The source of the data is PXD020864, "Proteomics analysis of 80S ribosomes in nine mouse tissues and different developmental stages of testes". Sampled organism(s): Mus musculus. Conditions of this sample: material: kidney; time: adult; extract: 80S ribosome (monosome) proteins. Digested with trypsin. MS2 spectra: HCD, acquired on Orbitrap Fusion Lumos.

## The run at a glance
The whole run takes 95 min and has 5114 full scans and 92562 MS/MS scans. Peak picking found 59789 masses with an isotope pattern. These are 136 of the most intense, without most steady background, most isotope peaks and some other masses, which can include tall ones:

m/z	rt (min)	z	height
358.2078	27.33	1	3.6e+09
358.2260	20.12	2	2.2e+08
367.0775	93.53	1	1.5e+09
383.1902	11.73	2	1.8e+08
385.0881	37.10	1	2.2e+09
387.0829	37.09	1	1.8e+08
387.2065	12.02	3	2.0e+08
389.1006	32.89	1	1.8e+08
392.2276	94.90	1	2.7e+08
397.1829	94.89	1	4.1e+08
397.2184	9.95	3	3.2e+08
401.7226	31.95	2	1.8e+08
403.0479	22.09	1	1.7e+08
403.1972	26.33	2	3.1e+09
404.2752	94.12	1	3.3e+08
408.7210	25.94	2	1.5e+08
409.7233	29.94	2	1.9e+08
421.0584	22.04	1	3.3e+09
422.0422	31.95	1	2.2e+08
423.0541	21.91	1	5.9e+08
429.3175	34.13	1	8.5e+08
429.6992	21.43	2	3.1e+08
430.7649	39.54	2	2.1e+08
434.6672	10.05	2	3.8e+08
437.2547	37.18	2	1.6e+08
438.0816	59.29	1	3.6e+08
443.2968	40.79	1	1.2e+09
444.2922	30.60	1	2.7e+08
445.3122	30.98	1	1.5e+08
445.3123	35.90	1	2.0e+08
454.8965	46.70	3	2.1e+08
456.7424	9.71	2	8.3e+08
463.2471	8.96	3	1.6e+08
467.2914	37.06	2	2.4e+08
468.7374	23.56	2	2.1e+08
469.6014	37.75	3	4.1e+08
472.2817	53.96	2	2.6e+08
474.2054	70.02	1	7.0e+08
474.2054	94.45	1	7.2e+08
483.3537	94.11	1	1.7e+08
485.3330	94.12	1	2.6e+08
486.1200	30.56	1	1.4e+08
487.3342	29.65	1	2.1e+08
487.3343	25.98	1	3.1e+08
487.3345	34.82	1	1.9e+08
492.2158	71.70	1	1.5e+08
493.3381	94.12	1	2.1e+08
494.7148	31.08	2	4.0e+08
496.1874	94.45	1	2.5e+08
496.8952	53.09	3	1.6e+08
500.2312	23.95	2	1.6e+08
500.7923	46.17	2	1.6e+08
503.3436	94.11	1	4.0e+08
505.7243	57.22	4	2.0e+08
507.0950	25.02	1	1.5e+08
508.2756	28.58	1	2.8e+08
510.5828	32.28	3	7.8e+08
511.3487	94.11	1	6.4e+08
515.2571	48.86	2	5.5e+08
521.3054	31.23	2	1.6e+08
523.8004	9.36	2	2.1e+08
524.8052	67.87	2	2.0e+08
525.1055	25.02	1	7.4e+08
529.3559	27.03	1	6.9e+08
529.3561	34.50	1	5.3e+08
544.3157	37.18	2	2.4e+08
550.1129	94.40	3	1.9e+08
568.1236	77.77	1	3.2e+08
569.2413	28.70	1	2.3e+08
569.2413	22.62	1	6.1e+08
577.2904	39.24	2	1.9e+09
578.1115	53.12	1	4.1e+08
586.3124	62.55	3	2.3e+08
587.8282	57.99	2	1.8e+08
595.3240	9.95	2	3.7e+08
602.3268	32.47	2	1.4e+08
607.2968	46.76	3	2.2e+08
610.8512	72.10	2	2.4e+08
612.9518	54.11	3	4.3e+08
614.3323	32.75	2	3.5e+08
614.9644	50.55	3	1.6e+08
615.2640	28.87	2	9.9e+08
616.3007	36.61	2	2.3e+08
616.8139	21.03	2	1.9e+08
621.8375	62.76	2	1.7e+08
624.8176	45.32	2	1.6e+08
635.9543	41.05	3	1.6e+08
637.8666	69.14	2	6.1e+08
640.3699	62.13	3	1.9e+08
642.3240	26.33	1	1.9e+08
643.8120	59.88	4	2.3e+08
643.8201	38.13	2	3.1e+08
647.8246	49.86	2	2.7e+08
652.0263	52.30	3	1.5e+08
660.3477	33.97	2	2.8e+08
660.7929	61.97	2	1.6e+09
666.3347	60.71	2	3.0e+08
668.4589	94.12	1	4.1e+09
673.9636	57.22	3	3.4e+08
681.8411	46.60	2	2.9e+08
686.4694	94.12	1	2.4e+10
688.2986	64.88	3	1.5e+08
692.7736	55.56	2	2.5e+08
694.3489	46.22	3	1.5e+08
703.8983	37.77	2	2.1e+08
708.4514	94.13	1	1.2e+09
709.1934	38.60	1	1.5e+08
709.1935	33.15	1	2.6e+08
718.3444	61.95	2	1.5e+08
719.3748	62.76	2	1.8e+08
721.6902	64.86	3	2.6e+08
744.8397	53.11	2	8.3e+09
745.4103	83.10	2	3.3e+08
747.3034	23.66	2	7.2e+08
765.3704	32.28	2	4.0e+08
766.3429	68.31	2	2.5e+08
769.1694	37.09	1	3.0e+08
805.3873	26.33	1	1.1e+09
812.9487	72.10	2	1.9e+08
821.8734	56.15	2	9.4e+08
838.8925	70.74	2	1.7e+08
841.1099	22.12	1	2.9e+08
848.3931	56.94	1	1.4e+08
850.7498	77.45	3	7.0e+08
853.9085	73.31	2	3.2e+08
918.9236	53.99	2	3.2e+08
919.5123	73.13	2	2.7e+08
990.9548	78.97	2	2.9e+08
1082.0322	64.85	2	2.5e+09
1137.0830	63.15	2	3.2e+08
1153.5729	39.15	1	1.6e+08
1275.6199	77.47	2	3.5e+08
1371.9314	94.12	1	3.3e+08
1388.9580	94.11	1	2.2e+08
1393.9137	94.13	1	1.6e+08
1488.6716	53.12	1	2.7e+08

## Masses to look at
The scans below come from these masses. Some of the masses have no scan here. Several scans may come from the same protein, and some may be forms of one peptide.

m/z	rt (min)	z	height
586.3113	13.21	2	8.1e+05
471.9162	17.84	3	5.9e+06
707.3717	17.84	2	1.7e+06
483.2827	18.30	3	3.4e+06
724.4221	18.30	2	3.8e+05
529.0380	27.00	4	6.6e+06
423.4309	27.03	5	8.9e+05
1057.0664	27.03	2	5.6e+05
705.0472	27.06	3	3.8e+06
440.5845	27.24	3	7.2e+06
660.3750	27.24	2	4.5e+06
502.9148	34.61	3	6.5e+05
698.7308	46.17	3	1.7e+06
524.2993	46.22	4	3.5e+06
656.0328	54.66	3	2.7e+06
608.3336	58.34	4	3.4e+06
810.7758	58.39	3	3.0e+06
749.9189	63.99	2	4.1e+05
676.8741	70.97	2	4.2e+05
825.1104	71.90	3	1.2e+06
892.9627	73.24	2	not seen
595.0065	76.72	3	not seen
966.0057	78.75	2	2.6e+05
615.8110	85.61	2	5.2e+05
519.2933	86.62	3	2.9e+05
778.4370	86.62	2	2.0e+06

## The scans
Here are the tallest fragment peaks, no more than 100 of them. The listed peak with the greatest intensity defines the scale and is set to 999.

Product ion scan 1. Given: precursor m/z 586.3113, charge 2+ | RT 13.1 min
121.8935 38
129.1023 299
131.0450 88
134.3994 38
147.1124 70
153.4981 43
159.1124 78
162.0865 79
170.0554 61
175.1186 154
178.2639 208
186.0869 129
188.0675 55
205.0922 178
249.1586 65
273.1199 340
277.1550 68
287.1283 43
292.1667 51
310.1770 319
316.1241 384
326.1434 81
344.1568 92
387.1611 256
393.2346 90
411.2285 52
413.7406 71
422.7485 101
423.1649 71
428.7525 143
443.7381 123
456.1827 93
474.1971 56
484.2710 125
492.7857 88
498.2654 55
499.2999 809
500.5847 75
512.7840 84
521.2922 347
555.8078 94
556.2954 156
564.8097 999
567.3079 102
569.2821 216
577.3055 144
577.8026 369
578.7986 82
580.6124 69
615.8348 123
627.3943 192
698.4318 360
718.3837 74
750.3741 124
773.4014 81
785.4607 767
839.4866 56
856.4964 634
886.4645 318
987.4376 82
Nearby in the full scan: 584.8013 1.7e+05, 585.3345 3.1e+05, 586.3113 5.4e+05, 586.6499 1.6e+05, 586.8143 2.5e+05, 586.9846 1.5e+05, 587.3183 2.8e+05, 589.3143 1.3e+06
Best match: [+43.0058]-SGQASAKPNLR
Est. probability: 0.90
From: Peroxisomal bifunctional enzyme (Ehhadh, Q9DBM2)
Interpreted peaks: 131.0450 is b_1+, 170.0554 is b_2-H2O+, 175.1186 is y_1+, 186.0869 is internal GQ, 188.0675 is b_2+, 316.1241 is b_3+, 344.1568 is internal GQAS, 387.1611 is b_4+, 393.2346 is y_7++, 428.7525 is y_8++, 456.1827 is b_5-H2O+, 474.1971 is b_5+, 484.2710 is y_9-NH3++, 492.7857 is y_9++, 499.2999 is y_4+, 512.7840 is y_10-NH3++, 521.2922 is y_10++, 577.3055 is parent-H2O++, 577.8026 is parent-NH3++, 627.3943 is y_5+, 698.4318 is y_6+, 785.4607 is y_7+, 856.4964 is y_8+

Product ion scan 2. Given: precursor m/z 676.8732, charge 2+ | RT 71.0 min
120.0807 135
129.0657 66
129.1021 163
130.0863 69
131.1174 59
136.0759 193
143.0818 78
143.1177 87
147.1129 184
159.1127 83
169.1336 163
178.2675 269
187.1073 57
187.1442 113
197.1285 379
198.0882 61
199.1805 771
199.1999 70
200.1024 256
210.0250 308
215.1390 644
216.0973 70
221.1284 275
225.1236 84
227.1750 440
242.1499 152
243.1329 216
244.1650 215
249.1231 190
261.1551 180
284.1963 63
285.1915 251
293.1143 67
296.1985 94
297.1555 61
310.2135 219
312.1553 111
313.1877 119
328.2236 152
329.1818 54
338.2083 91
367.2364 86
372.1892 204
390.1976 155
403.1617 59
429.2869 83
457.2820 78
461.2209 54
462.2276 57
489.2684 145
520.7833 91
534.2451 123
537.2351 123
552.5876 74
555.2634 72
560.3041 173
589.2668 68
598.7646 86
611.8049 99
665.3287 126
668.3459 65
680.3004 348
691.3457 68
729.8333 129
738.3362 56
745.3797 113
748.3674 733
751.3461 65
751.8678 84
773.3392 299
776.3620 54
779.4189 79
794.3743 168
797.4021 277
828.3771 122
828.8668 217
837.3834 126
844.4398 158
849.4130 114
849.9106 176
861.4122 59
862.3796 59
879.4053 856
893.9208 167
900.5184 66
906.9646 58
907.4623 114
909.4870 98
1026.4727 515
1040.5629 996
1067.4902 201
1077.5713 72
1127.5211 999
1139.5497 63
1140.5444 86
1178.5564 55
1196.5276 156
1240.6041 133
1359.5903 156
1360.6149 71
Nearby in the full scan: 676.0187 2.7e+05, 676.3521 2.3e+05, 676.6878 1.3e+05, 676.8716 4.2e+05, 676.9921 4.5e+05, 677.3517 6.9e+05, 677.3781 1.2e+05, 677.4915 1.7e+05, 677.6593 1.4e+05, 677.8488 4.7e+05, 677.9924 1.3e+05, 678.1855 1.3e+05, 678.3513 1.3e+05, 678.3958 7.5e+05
Best match: [+43.0058]-VGIPVVAVESDPK
Est. probability: 0.35
From: Peroxisomal bifunctional enzyme (Ehhadh, Q9DBM2), if the peptide is right
Interpreted peaks: 129.1021 is y_1-H2O+, 130.0863 is y_1-NH3+, 143.0818 is b_1+, 147.1129 is y_1+, 200.1024 is b_2+, 244.1650 is y_2+, 285.1915 is a_3+, 313.1877 is b_3+, 520.7833 is y_10++, 745.3797 is y_7+, 844.4398 is y_8+, 1040.5629 is y_10+

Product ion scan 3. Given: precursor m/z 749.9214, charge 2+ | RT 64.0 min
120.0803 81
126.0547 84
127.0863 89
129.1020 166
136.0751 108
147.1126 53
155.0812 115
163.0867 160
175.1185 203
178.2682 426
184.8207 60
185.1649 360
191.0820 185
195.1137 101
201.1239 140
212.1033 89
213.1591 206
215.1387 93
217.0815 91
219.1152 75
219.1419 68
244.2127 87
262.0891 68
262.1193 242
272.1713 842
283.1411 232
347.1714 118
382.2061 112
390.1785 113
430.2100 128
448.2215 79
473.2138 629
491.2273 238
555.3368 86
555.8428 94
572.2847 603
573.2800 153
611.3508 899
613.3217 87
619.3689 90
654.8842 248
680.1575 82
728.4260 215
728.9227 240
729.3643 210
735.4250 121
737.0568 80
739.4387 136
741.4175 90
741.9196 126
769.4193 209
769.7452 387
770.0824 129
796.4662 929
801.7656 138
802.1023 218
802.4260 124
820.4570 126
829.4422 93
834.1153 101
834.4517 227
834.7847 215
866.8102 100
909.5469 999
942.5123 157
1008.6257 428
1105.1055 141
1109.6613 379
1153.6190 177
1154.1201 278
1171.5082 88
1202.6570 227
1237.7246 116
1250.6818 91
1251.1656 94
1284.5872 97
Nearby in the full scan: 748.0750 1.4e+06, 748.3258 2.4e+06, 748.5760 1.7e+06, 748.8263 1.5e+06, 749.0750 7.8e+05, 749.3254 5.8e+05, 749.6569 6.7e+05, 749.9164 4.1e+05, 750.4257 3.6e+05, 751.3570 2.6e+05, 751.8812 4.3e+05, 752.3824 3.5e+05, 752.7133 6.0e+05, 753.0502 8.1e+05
Best match: [+43.0058]-FAQTVIGKPIEPR
Est. probability: 0.90
From: Peroxisomal bifunctional enzyme (Ehhadh, Q9DBM2)
Interpreted peaks: 120.0803 is imm(F), 163.0867 is a_1+, 175.1185 is y_1+, 185.1649 is internal VI-CO, 191.0820 is b_1+, 201.1239 is internal TV, 213.1591 is internal VI, 262.1193 is b_2+, 272.1713 is y_2+, 390.1785 is b_3+, 473.2138 is b_4-H2O+, 491.2273 is b_4+, 555.3368 is y_10++, 555.8428 is y_10++ iso1, 572.2847 is b_5-H2O+, 611.3508 is y_5+, 619.3689 is y_11++, 654.8842 is y_12++, 739.4387 is y_6+, 741.4175 is parent-NH3++, 741.9196 is parent-NH3++ iso1, 796.4662 is y_7+, 909.5469 is y_8+, 1008.6257 is y_9+, 1109.6613 is y_10+, 1237.7246 is y_11+

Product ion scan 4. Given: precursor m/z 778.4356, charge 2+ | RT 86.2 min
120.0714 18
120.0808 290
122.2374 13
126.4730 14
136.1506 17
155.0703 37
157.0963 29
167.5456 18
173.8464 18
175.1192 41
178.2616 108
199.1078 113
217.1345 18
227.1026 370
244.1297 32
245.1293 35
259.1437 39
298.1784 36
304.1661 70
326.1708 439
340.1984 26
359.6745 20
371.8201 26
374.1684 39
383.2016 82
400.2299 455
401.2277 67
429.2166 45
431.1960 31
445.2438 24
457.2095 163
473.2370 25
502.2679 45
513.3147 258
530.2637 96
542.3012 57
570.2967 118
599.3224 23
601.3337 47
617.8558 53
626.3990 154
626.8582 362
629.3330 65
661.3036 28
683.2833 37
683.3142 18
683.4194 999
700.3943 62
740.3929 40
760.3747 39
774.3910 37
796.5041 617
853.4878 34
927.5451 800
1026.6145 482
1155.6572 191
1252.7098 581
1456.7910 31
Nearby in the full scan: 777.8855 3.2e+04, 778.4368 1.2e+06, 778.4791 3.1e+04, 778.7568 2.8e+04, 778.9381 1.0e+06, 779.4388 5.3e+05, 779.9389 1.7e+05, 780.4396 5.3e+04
Best match: VGFPEVMLGILPGAR
Est. probability: 0.99
From: Peroxisomal bifunctional enzyme (Ehhadh, Q9DBM2)
Interpreted peaks: 120.0808 is imm(F), 157.0963 is b_2+, 175.1192 is y_1+, 199.1078 is internal PE-CO, 217.1345 is internal FP-CO, 227.1026 is internal PE, 245.1293 is internal FP, 304.1661 is b_3+, 326.1708 is internal PEV, 374.1684 is internal FPE, 400.2299 is y_4+, 431.1960 is internal GFPE, 457.2095 is internal PEVM, 473.2370 is internal FPEV, 502.2679 is a_5+, 513.3147 is y_5+, 530.2637 is b_5+, 570.2967 is internal PEVML, 601.3337 is a_6+, 617.8558 is y_12-H2O++, 626.3990 is y_6+, 626.8582 is y_12++, 629.3330 is b_6+, 683.4194 is y_7+, 700.3943 is y_13++, 760.3747 is b_7+, 796.5041 is y_8+, 927.5451 is y_9+, 1026.6145 is y_10+, 1155.6572 is y_11+, 1252.7098 is y_12+, 1456.7910 is y_14+

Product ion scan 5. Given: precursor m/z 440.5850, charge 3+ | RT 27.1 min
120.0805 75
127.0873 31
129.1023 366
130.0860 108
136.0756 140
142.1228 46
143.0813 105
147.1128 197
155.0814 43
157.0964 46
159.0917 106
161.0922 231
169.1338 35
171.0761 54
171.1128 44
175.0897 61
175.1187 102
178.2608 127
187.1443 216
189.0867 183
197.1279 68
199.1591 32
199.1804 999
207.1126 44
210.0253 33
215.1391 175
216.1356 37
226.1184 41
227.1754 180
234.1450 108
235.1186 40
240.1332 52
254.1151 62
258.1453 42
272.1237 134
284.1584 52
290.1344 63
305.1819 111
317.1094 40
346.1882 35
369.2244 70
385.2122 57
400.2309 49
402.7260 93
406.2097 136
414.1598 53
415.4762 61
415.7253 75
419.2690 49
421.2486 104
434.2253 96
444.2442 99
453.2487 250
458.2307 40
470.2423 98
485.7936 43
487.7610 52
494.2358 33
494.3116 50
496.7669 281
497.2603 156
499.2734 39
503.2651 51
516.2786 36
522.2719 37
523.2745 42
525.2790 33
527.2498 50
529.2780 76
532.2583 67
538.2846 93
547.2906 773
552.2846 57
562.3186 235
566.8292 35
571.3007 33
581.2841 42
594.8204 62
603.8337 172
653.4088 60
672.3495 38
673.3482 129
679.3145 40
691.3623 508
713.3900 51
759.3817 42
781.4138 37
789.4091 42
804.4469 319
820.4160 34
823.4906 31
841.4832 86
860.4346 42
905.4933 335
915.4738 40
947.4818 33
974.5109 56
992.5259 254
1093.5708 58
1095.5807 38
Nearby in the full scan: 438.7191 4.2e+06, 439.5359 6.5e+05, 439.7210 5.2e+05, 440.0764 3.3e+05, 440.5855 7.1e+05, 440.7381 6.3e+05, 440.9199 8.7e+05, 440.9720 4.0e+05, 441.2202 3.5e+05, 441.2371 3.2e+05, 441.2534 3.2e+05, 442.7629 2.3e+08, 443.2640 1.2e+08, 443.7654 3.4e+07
Best match: IITSTLEKEASK
Est. probability: 0.99
From: Peroxisomal bifunctional enzyme (Ehhadh, Q9DBM2)
Interpreted peaks: 129.1023 is y_1-H2O+, 130.0860 is y_1-NH3+, 147.1128 is y_1+, 161.0922 is internal TS-CO, 171.0761 is internal TS-H2O, 187.1443 is internal IT-CO, 189.0867 is internal TS, 197.1279 is internal IT-H2O, 199.1804 is a_2+, 215.1391 is internal IT, 216.1356 is y_2-H2O+, 227.1754 is b_2+, 234.1450 is y_2+, 240.1332 is internal EK-H2O, 258.1453 is internal EK, 272.1237 is internal TST-H2O, 290.1344 is internal TST, 305.1819 is y_3+, 346.1882 is y_6++, 402.7260 is y_7++, 434.2253 is y_4+, 444.2442 is y_8-H2O++, 453.2487 is y_8++, 487.7610 is y_9-H2O++, 496.7669 is y_9++, 538.2846 is y_10-H2O++, 547.2906 is y_10++, 562.3186 is y_5+, 603.8337 is y_11++, 673.3482 is y_6-H2O+, 691.3623 is y_6+, 804.4469 is y_7+, 905.4933 is y_8+, 974.5109 is y_9-H2O+, 992.5259 is y_9+, 1093.5708 is y_10+

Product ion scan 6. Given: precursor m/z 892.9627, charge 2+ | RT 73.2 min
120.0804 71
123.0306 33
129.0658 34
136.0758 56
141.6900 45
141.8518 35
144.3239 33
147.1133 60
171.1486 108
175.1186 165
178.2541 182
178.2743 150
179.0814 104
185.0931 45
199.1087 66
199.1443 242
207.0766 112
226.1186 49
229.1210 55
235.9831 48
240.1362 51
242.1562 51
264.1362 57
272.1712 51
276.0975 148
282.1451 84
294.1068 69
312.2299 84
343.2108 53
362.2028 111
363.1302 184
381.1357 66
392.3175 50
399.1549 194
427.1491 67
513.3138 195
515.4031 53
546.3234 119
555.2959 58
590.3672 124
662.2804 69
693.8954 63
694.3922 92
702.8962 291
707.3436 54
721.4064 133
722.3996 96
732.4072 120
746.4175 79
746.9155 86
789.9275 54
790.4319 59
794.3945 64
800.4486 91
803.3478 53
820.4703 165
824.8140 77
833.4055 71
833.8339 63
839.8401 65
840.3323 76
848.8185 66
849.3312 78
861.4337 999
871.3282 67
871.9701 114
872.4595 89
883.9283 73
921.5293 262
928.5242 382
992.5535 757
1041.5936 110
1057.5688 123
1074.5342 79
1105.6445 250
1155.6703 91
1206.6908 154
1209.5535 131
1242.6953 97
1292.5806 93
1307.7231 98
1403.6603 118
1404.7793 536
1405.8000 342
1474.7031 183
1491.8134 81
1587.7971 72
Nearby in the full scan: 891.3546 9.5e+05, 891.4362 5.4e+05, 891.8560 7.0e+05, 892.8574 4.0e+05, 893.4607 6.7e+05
Best match: [+43.0058]-YSSPTTIATVMSLSKR
Est. probability: 0.85
From: Peroxisomal bifunctional enzyme (Ehhadh, Q9DBM2)
Interpreted peaks: 136.0758 is imm(Y), 175.1186 is y_1+, 179.0814 is a_1+, 207.0766 is b_1+, 276.0975 is b_2-H2O+, 294.1068 is b_2+, 363.1302 is b_3-H2O+, 381.1357 is b_3+, 590.3672 is y_5+, 662.2804 is b_6-H2O+, 693.8954 is y_13-H2O++, 694.3922 is y_13-NH3++, 702.8962 is y_13++, 721.4064 is y_6+, 746.4175 is y_14++, 746.9155 is y_14++ iso1, 789.9275 is y_15++, 790.4319 is y_15++ iso1, 820.4703 is y_7+, 921.5293 is y_8+, 992.5535 is y_9+, 1105.6445 is y_10+, 1206.6908 is y_11+, 1307.7231 is y_12+, 1404.7793 is y_13+, 1491.8134 is y_14+

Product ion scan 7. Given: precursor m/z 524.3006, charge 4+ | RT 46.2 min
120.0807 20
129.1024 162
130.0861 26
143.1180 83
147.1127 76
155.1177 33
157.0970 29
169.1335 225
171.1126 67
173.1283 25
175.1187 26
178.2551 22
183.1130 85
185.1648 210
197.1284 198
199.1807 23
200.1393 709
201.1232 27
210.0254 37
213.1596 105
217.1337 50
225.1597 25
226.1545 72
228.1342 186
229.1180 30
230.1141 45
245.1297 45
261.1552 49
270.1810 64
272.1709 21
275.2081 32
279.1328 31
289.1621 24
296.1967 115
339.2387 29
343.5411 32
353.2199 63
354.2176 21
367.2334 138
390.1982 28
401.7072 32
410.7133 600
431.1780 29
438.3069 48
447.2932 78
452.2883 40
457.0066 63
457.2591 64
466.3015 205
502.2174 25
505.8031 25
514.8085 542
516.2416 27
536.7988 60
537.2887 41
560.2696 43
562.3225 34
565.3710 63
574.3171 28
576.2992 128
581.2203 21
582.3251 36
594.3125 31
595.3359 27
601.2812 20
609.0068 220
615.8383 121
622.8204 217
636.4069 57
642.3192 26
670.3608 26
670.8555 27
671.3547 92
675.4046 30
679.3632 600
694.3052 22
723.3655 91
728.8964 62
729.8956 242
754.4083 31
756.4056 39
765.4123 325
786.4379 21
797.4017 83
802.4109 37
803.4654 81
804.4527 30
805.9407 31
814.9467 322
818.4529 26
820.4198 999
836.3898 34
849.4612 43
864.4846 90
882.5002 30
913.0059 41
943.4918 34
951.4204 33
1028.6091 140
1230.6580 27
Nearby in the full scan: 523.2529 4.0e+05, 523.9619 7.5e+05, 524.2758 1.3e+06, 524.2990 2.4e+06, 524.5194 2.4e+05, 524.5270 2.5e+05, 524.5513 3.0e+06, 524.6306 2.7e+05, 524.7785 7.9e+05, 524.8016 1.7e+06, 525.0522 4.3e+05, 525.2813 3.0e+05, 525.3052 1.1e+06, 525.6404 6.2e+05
Best match: VGIPVVAVESDPKQLDTAKK
Est. probability: 0.99
From: Peroxisomal bifunctional enzyme (Ehhadh, Q9DBM2)
Interpreted peaks: 129.1024 is a_2+, 130.0861 is y_1-NH3+, 147.1127 is y_1+, 157.0970 is b_2+, 270.1810 is b_3+, 275.2081 is y_2+, 296.1967 is internal PVV, 339.2387 is a_4+, 343.5411 is y_9+++, 367.2334 is b_4+, 431.1780 is internal VESD, 438.3069 is a_5+, 447.2932 is y_4+, 457.0066 is y_17++++, 457.2591 is y_17++++ iso1, 466.3015 is b_5+, 505.8031 is y_9-H2O++, 514.8085 is y_9++, 562.3225 is y_5+, 565.3710 is b_6+, 582.3251 is internal PKQLD, 609.0068 is y_17+++, 615.8383 is y_11++, 636.4069 is b_7+, 671.3547 is y_12-H2O++, 675.4046 is y_6+, 729.8956 is y_13++, 756.4056 is y_14-H2O++, 765.4123 is y_14++, 786.4379 is y_7-NH3+, 803.4654 is y_7+, 805.9407 is y_15-H2O++, 814.9467 is y_15++, 864.4846 is y_16++, 913.0059 is y_17++, 1028.6091 is y_9+, 1230.6580 is y_11+

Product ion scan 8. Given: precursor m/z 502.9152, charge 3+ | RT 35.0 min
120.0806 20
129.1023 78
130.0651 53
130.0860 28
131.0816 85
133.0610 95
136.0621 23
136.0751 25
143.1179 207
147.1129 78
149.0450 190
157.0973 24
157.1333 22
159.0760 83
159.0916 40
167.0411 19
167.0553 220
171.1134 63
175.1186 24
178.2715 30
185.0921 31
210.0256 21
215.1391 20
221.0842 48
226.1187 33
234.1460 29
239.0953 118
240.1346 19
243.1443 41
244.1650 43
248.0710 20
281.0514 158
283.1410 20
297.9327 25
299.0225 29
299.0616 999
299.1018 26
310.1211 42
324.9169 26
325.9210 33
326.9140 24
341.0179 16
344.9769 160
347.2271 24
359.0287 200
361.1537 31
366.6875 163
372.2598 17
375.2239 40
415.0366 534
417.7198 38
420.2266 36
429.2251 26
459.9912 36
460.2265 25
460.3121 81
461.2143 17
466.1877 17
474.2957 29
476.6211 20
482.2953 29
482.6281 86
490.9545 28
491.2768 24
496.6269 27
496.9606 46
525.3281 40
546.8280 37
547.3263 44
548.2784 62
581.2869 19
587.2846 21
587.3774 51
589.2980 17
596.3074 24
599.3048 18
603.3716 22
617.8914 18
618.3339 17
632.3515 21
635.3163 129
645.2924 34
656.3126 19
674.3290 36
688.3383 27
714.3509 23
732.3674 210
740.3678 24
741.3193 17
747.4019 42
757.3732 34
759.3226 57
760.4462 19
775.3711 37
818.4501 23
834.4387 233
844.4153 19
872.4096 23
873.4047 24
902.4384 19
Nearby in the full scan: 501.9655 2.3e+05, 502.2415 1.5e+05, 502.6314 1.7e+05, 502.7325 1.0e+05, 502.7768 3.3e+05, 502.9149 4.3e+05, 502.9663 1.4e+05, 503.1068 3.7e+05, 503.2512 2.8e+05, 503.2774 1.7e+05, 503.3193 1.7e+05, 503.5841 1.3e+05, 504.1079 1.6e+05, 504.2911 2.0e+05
Best match: SANKWSTPSGASWK
Est. probability: 0.99
From: Peroxisomal bifunctional enzyme (Ehhadh, Q9DBM2)
Interpreted peaks: 129.1023 is y_1-H2O+, 130.0860 is y_1-NH3+, 131.0816 is a_2+, 147.1129 is y_1+, 159.0760 is b_2+, 159.0916 is imm(W), 366.6875 is y_7++, 420.2266 is y_3+, 548.2784 is y_5+, 587.2846 is b_5+, 635.3163 is y_6+, 656.3126 is b_6-H2O+, 674.3290 is b_6+, 714.3509 is y_7-H2O+, 732.3674 is y_7+, 757.3732 is b_7-H2O+, 775.3711 is b_7+, 902.4384 is y_9-H2O+
Probably co-isolated: GISC[+57.0215]IVVEK/2 at m/z 502.78, with 171.1134 is b_2+, 375.2239 is y_3+, 474.2957 is y_4+, 587.3774 is y_5+, 747.4019 is y_6+, 834.4387 is y_7+

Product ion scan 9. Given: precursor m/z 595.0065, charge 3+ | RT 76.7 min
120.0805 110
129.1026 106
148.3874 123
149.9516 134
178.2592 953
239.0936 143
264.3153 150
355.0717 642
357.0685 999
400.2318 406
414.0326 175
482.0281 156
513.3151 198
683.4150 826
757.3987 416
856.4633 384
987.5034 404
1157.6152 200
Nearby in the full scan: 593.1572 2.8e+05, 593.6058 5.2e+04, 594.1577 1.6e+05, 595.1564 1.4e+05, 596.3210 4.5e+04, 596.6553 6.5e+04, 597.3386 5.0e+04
Relative to scan 4, this peptide measures about 227.14 Da heavier. The peaks in common include that scan's y_4+, y_5+ and y_7+. Shifted by that mass: that scan's b_5+ to 757.3987 (b_7+ here), b_6+ to 856.4633 (b_8+ here), b_7+ to 987.5034 (b_9+ here).
Best match: ARVGFPEVMLGILPGAR
Est. probability: 0.90
From: Peroxisomal bifunctional enzyme (Ehhadh, Q9DBM2)
Interpreted peaks: 120.0805 is imm(F), 400.2318 is y_4+, 513.3151 is y_5+, 683.4150 is y_7+, 757.3987 is b_7+, 856.4633 is b_8+, 987.5034 is b_9+, 1157.6152 is b_11+

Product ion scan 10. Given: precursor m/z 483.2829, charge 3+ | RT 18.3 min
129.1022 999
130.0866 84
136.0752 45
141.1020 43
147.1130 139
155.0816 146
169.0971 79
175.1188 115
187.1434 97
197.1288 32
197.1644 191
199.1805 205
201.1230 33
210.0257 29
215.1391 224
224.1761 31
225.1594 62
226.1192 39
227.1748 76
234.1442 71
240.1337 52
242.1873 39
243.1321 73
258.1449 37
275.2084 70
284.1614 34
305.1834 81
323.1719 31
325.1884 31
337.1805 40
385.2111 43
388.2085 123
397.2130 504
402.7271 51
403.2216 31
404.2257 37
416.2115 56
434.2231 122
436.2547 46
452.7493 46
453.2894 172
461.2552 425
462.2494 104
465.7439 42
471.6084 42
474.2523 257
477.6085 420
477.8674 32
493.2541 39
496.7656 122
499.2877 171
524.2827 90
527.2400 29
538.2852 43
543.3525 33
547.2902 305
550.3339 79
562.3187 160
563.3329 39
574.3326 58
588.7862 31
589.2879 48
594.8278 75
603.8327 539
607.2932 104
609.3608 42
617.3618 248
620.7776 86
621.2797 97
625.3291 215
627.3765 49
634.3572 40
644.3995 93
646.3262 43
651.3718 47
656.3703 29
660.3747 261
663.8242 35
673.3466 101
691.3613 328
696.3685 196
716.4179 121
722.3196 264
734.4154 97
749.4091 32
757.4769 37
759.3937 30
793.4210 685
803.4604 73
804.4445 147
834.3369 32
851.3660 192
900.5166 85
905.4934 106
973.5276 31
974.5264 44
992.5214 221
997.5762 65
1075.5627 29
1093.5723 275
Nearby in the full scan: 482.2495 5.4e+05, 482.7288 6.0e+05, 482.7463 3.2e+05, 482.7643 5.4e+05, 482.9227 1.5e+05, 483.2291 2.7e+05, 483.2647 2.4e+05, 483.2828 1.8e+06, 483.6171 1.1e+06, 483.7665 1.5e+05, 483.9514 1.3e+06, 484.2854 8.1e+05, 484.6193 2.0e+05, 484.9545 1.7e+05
Compared with scan 5, this peptide measures about 128.09 Da heavier. The peaks in common include that scan's y_7+, y_7++, y_8+, y_9+, y_9++, y_10+, y_10++ and y_11++.
Best match: KIITSTLEKEASK
Est. probability: 0.99
From: Peroxisomal bifunctional enzyme (Ehhadh, Q9DBM2)
Interpreted peaks: 129.1022 is y_1-H2O+, 130.0866 is y_1-NH3+, 147.1130 is y_1+, 224.1761 is b_2-H2O+, 225.1594 is b_2-NH3+, 234.1442 is y_2+, 242.1873 is b_2+, 305.1834 is y_3+, 337.1805 is y_6-H2O++, 402.7271 is y_7++, 403.2216 is internal ITST, 416.2115 is y_4-H2O+, 434.2231 is y_4+, 477.6085 is parent-NH3+++, 496.7656 is y_9++, 538.2852 is y_10-H2O++, 543.3525 is b_5+, 547.2902 is y_10++, 562.3187 is y_5+, 563.3329 is b_10-H2O++, 594.8278 is y_11-H2O++, 603.8327 is y_11++, 627.3765 is b_6-NH3+, 644.3995 is b_6+, 651.3718 is b_12++, 660.3747 is y_12++, 673.3466 is y_6-H2O+, 691.3613 is y_6+, 757.4769 is b_7+, 804.4445 is y_7+, 905.4934 is y_8+, 992.5214 is y_9+, 1075.5627 is y_10-H2O+, 1093.5723 is y_10+
Probably co-isolated: IEDNGNFR/2 at m/z 482.73, with 175.1188 is y_1+, 243.1321 is b_2+, 493.2541 is y_4+, 607.2932 is y_5+, 722.3196 is y_6+, 851.3660 is y_7+

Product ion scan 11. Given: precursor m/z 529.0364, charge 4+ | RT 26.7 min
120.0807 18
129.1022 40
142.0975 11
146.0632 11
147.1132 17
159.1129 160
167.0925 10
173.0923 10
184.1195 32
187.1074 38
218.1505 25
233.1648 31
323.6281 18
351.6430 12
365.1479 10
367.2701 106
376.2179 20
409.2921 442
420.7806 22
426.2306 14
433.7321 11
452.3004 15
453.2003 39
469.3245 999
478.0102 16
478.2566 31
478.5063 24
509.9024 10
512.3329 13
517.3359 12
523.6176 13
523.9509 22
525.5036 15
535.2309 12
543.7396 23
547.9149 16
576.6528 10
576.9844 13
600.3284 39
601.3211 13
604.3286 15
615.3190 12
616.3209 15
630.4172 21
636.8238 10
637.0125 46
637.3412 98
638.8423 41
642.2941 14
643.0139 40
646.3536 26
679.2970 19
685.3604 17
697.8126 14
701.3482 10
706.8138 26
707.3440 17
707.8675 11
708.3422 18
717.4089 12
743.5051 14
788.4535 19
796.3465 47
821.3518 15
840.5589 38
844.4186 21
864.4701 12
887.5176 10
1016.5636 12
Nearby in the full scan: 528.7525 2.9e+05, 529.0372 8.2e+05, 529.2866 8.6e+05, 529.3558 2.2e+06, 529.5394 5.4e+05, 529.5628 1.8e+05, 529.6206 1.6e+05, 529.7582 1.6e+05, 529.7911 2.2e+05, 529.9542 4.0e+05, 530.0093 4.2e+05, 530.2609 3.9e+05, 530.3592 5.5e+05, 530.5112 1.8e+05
Best match: SVQASVKHPYEVAIKEEAK
Est. probability: 0.99
From: Peroxisomal bifunctional enzyme (Ehhadh, Q9DBM2)
Interpreted peaks: 129.1022 is y_1-H2O+, 147.1132 is y_1+, 159.1129 is a_2+, 187.1074 is b_2+, 218.1505 is y_2+, 426.2306 is y_11+++, 576.6528 is y_15+++, 576.9844 is y_15+++ iso1, 600.3284 is y_16+++, 604.3286 is y_5+, 638.8423 is y_11++, 643.0139 is y_17+++, 717.4089 is y_6+, 788.4535 is y_7+, 864.4701 is y_15++, 887.5176 is y_8+, 1016.5636 is y_9+

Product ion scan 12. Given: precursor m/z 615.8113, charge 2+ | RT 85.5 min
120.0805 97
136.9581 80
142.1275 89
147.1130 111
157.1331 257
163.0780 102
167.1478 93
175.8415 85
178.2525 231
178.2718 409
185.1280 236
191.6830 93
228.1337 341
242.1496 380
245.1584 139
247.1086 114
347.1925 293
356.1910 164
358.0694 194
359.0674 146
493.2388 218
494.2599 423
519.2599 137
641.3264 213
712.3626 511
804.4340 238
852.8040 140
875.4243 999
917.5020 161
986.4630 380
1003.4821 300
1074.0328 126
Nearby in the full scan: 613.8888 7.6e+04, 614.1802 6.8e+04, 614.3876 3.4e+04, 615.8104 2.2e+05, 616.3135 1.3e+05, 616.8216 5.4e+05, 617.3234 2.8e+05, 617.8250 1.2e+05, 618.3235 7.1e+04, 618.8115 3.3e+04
Best match: [+43.0058]-ALQYAFFAEK
Est. probability: 0.85
From: Peroxisomal bifunctional enzyme (Ehhadh, Q9DBM2)
Interpreted peaks: 120.0805 is imm(F), 147.1130 is y_1+, 228.1337 is b_2+, 242.1496 is internal LQ, 347.1925 is y_3+, 356.1910 is b_3+, 493.2388 is y_8-H2O++, 494.2599 is y_4+, 519.2599 is b_4+, 641.3264 is y_5+, 712.3626 is y_6+, 875.4243 is y_7+, 986.4630 is y_8-NH3+, 1003.4821 is y_8+

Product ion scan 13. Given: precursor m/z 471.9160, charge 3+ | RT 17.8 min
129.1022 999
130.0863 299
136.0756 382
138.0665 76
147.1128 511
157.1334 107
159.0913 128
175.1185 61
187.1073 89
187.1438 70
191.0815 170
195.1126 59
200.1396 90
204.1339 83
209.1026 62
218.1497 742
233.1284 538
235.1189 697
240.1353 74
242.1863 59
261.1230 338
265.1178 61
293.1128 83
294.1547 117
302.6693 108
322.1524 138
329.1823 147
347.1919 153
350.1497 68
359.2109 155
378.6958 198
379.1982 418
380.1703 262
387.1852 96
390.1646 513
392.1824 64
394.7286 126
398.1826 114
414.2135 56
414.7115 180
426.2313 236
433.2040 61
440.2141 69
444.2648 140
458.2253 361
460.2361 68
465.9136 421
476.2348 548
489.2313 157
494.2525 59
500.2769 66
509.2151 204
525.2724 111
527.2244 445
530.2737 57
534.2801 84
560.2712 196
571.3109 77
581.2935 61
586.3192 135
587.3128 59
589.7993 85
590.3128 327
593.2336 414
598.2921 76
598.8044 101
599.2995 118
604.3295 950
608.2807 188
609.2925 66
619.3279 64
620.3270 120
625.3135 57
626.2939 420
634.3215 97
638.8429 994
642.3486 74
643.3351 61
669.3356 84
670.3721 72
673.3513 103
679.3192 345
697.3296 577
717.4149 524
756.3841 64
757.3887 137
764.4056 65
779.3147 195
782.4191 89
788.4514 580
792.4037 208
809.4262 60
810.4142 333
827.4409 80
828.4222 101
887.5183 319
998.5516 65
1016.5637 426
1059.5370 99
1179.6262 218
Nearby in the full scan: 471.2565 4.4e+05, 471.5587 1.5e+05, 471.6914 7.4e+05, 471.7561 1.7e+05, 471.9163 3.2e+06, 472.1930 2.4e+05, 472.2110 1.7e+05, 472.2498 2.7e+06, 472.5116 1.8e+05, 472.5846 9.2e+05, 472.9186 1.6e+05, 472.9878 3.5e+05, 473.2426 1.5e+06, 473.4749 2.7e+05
Relative to scan 11, the neutral mass is about 699.39 Da lighter. Shared peaks include scan 11's y_2+, y_5+, y_6+, y_7+, y_8+, y_9+, y_11++ and y_11+++.
Best match: HPYEVAIKEEAK
Est. probability: 0.99
From: Peroxisomal bifunctional enzyme (Ehhadh, Q9DBM2)
Interpreted peaks: 129.1022 is y_1-H2O+, 130.0863 is y_1-NH3+, 136.0756 is imm(Y), 147.1128 is y_1+, 200.1396 is y_2-H2O+, 218.1497 is y_2+, 233.1284 is internal PY-CO, 235.1189 is b_2+, 242.1863 is internal IK, 261.1230 is internal PY, 265.1178 is internal YE-CO, 293.1128 is internal YE, 294.1547 is y_5-NH3++, 302.6693 is y_5++, 329.1823 is y_3-H2O+, 347.1919 is y_3+, 359.2109 is y_6++, 380.1703 is b_3-H2O+, 387.1852 is internal KEE, 390.1646 is internal PYE, 392.1824 is internal YEV, 394.7286 is y_7++, 398.1826 is b_3+, 426.2313 is y_11+++, 444.2648 is y_8++, 458.2253 is y_4-H2O+, 465.9136 is parent-H2O+++, 476.2348 is y_4+, 489.2313 is internal PYEV, 500.2769 is y_9-NH3++, 509.2151 is b_4-H2O+, 525.2724 is b_9-H2O++, 527.2244 is b_4+, 534.2801 is b_9++, 560.2712 is internal PYEVA, 586.3192 is y_5-H2O+, 589.7993 is b_10-H2O++, 590.3128 is y_10++, 598.8044 is b_10++, 604.3295 is y_5+, 608.2807 is b_5-H2O+, 625.3135 is b_11-H2O++, 626.2939 is b_5+, 634.3215 is b_11++, 638.8429 is y_11++, 669.3356 is a_6+, 673.3513 is internal PYEVAI, 679.3192 is b_6-H2O+, 697.3296 is b_6+, 717.4149 is y_6+, 782.4191 is a_7+, 788.4514 is y_7+, 792.4037 is b_7-H2O+, 810.4142 is b_7+, 887.5183 is y_8+, 998.5516 is y_9-H2O+, 1016.5637 is y_9+, 1179.6262 is y_10+

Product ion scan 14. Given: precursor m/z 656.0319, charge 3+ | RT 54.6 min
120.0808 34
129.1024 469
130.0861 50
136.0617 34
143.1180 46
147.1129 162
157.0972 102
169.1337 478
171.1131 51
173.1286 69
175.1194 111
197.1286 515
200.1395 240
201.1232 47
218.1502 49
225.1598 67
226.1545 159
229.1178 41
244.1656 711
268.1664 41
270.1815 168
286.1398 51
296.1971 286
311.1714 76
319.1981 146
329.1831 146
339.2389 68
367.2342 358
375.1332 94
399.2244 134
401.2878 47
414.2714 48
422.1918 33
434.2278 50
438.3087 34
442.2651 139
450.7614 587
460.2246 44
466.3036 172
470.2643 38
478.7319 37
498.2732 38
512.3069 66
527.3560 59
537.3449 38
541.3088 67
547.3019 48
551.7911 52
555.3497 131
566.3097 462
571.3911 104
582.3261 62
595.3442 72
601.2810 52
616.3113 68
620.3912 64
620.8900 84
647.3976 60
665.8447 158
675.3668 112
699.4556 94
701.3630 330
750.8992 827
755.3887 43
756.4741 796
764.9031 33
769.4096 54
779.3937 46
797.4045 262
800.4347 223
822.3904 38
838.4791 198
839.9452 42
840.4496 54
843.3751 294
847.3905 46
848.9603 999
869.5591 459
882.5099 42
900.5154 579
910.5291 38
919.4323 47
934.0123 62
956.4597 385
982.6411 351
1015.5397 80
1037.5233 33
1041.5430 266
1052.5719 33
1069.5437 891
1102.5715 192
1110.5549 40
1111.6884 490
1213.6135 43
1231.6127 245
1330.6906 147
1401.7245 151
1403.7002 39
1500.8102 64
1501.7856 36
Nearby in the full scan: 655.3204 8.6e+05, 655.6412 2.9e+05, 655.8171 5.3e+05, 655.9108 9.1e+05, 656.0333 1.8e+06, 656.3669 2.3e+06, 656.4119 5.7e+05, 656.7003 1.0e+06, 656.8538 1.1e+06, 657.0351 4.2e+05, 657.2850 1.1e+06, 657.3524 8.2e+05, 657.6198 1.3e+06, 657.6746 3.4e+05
Compared with scan 7, this peptide measures about 128.10 Da lighter. Recurring here: that scan's b_2+, b_3+, b_4+, b_5+ and y_1+. Moved by the same mass, divided by the ion's charge: that scan's y_4+ to 319.1981 (y_3+ here), y_5+ to 434.2278 (y_4+ here), y_7+ to 675.3668 (y_6+ here), y_9+ to 900.5154 (y_8+ here), y_9++ to 450.7614 (y_8++ here).
Best match: VGIPVVAVESDPKQLDTAK
Est. probability: 0.99
From: Peroxisomal bifunctional enzyme (Ehhadh, Q9DBM2)
Interpreted peaks: 129.1024 is a_2+, 130.0861 is y_1-NH3+, 143.1180 is internal GI-CO, 147.1129 is y_1+, 157.0972 is b_2+, 169.1337 is internal PV-CO, 171.1131 is internal GI, 197.1286 is internal PV, 200.1395 is y_2-H2O+, 201.1232 is y_2-NH3+, 218.1502 is y_2+, 226.1545 is internal PK, 229.1178 is internal VE, 268.1664 is internal GIP, 270.1815 is b_3+, 296.1971 is internal PVV, 319.1981 is y_3+, 329.1831 is y_6-H2O++, 339.2389 is a_4+, 367.2342 is b_4+, 399.2244 is internal VAVE, 434.2278 is y_4+, 438.3087 is a_5+, 450.7614 is y_8++, 466.3036 is b_5+, 551.7911 is y_10++, 566.3097 is y_16+++, 582.3261 is internal PKQLD, 595.3442 is internal PVVAVE, 616.3113 is y_11++, 665.8447 is y_12++, 675.3668 is y_6+, 701.3630 is y_13++, 750.8992 is y_14++, 800.4347 is y_15++, 840.4496 is y_16-NH3++, 848.9603 is y_16++, 882.5099 is y_8-H2O+, 900.5154 is y_8+, 934.0123 is y_18++, 1015.5397 is y_9+, 1102.5715 is y_10+, 1213.6135 is y_11-H2O+, 1231.6127 is y_11+, 1330.6906 is y_12+, 1401.7245 is y_13+

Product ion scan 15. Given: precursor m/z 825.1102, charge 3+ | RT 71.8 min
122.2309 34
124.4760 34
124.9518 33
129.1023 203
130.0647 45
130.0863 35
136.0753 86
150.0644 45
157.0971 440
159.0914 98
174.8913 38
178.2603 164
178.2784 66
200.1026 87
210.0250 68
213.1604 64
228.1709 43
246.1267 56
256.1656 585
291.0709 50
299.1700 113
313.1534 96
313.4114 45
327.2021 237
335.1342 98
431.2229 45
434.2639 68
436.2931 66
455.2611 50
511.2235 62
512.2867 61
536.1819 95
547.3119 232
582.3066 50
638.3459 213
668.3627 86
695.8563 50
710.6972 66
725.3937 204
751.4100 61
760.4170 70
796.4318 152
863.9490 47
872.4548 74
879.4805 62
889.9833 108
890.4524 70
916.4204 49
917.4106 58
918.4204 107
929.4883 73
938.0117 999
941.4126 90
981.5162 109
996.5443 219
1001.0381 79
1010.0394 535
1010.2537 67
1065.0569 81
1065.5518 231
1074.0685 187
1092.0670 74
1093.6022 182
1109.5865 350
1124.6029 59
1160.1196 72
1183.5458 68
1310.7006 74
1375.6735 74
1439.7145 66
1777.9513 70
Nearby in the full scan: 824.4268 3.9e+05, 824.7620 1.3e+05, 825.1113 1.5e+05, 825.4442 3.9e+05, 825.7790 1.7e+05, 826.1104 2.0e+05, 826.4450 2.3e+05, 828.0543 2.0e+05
Best match: [+43.0058]-LVAQGSPPLKEWQSLAGPHSSKL
Est. probability: 0.90
From: Peroxisomal bifunctional enzyme (Ehhadh, Q9DBM2)
Interpreted peaks: 129.1023 is a_1+, 157.0971 is b_1+, 159.0914 is imm(W), 200.1026 is internal AQ, 228.1709 is a_2+, 256.1656 is b_2+, 299.1700 is internal VAQ, 327.2021 is b_3+, 434.2639 is y_4+, 436.2931 is internal PPLK, 455.2611 is b_4+, 512.2867 is b_5+, 668.3627 is y_6+, 725.3937 is y_7+, 751.4100 is internal PPLKEW, 796.4318 is y_8+, 929.4883 is y_17-NH3++, 938.0117 is y_17++, 981.5162 is y_18++, 996.5443 is y_10+, 1001.0381 is y_19-H2O++, 1010.0394 is y_19++, 1065.0569 is y_20-H2O++, 1065.5518 is y_20-NH3++, 1074.0685 is y_20++, 1109.5865 is y_21++, 1124.6029 is y_11+, 1310.7006 is y_12+, 1439.7145 is y_13+, 1777.9513 is y_16+

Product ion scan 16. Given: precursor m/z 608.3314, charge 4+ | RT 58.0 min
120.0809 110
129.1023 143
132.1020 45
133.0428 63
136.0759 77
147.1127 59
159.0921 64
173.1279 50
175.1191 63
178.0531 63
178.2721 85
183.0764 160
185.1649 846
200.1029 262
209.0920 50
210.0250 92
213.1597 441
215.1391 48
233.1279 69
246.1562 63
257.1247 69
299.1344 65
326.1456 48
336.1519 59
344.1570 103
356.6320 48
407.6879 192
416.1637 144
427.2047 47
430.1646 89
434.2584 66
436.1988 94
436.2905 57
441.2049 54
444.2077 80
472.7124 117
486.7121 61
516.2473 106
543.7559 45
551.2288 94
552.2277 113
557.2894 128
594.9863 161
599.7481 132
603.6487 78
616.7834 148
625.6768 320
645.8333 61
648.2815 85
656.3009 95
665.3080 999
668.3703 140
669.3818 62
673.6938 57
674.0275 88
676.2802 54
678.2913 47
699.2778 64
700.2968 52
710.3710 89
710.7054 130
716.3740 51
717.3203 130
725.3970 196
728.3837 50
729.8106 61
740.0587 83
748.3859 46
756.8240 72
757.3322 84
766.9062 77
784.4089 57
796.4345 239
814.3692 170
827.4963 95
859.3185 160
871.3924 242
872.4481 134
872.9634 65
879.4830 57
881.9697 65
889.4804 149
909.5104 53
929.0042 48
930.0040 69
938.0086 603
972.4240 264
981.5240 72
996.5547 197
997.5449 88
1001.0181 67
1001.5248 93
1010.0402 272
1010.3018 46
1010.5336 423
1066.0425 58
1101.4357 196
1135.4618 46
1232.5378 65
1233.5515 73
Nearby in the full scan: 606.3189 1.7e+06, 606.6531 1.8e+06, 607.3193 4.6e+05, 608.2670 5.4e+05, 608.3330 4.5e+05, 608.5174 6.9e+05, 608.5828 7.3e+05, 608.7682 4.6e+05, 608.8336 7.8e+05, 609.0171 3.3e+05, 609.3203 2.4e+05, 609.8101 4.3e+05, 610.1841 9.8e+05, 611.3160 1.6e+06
Compared with scan 15, this peptide measures about 43.01 Da lighter. Recurring here: that scan's y_4+, y_6+, y_7+, y_8+, y_10+, y_17++, y_18++ and y_19++. Moved by the same mass: that scan's b_2+ to 213.1597.
Best match: LVAQGSPPLKEWQSLAGPHSSKL
Est. probability: 0.99
From: Peroxisomal bifunctional enzyme (Ehhadh, Q9DBM2)
Interpreted peaks: 132.1020 is y_1+, 159.0921 is imm(W), 185.1649 is a_2+, 213.1597 is b_2+, 257.1247 is internal AQG, 344.1570 is internal AQGS, 434.2584 is y_4+, 436.2905 is internal PPLK, 625.6768 is y_17+++, 668.3703 is y_6+, 673.6938 is y_19+++, 674.0275 is y_19+++ iso1, 716.3740 is y_20+++, 725.3970 is y_7+, 740.0587 is y_21+++, 784.4089 is y_14++, 796.4345 is y_8+, 872.9634 is b_17-H2O++, 881.9697 is b_17++, 889.4804 is y_16++, 909.5104 is y_9+, 929.0042 is y_17-H2O++, 938.0086 is y_17++, 981.5240 is y_18++, 996.5547 is y_10+, 1001.0181 is y_19-H2O++, 1001.5248 is y_19-NH3++, 1010.0402 is y_19++, 1010.5336 is y_19++ iso1

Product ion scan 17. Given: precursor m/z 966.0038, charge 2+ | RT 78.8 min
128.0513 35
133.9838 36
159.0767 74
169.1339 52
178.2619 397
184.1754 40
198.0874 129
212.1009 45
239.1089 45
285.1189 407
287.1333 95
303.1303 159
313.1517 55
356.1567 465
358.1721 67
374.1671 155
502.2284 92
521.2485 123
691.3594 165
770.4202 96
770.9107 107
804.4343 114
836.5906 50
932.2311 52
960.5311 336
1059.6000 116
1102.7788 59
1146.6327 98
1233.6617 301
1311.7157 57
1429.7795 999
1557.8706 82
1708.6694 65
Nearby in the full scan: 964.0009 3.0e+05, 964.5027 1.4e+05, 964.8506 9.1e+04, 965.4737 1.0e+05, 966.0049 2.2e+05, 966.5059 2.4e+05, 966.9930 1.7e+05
Best match: [+43.0058]-TASAQPVSSVGVLGLGTMGR
Est. probability: 0.90
From: Peroxisomal bifunctional enzyme (Ehhadh, Q9DBM2)
Interpreted peaks: 159.0767 is internal AS, 198.0874 is b_2-H2O+, 285.1189 is b_3-H2O+, 287.1333 is internal SAQ, 303.1303 is b_3+, 356.1567 is b_4-H2O+, 358.1721 is internal ASAQ, 374.1671 is b_4+, 502.2284 is b_5+, 521.2485 is y_5+, 691.3594 is y_7+, 770.4202 is y_16-H2O++, 770.9107 is y_16-NH3++, 804.4343 is y_8+, 960.5311 is y_10+, 1059.6000 is y_11+, 1146.6327 is y_12+, 1233.6617 is y_13+, 1429.7795 is y_15+, 1557.8706 is y_16+

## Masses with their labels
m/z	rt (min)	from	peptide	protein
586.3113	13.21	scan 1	[+43.0058]-SGQASAKPNLR	Ehhadh
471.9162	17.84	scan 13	HPYEVAIKEEAK	Ehhadh
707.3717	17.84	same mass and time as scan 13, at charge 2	HPYEVAIKEEAK	Ehhadh
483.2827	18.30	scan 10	KIITSTLEKEASK	Ehhadh
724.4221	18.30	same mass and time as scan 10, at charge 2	KIITSTLEKEASK	Ehhadh
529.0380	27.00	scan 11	SVQASVKHPYEVAIKEEAK	Ehhadh
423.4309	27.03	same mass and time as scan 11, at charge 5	SVQASVKHPYEVAIKEEAK	Ehhadh
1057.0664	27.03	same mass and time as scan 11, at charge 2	SVQASVKHPYEVAIKEEAK	Ehhadh
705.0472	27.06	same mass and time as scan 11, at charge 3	SVQASVKHPYEVAIKEEAK	Ehhadh
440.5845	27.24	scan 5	IITSTLEKEASK	Ehhadh
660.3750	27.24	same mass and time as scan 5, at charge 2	IITSTLEKEASK	Ehhadh
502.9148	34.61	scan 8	SANKWSTPSGASWK	Ehhadh
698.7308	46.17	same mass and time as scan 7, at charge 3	VGIPVVAVESDPKQLDTAKK	Ehhadh
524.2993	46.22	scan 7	VGIPVVAVESDPKQLDTAKK	Ehhadh
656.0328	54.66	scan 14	VGIPVVAVESDPKQLDTAK	Ehhadh
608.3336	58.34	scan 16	LVAQGSPPLKEWQSLAGPHSSKL	Ehhadh
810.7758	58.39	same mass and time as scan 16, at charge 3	LVAQGSPPLKEWQSLAGPHSSKL	Ehhadh
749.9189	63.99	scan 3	[+43.0058]-FAQTVIGKPIEPR	Ehhadh
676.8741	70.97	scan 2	[+43.0058]-VGIPVVAVESDPK (only a guess)	Ehhadh, if the peptide is right
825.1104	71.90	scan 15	[+43.0058]-LVAQGSPPLKEWQSLAGPHSSKL	Ehhadh
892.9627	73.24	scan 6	[+43.0058]-YSSPTTIATVMSLSKR	Ehhadh
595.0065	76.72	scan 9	ARVGFPEVMLGILPGAR	Ehhadh
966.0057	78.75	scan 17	[+43.0058]-TASAQPVSSVGVLGLGTMGR	Ehhadh
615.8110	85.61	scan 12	[+43.0058]-ALQYAFFAEK	Ehhadh
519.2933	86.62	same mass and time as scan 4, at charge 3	VGFPEVMLGILPGAR	Ehhadh
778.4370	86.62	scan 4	VGFPEVMLGILPGAR	Ehhadh

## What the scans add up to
- Scans 1, 3, 4, 5, 6, 7, 8, 9, 10, 11, 12, 13, 14, 15, 16 and 17: 15 peptides of Peroxisomal bifunctional enzyme (Ehhadh, Q9DBM2). These scans cover residues 116-132, 182-194, 234-252, 265-308, 317-359, 445-460 and 696-718 of its 718 residues. Scan 2 may belong here too.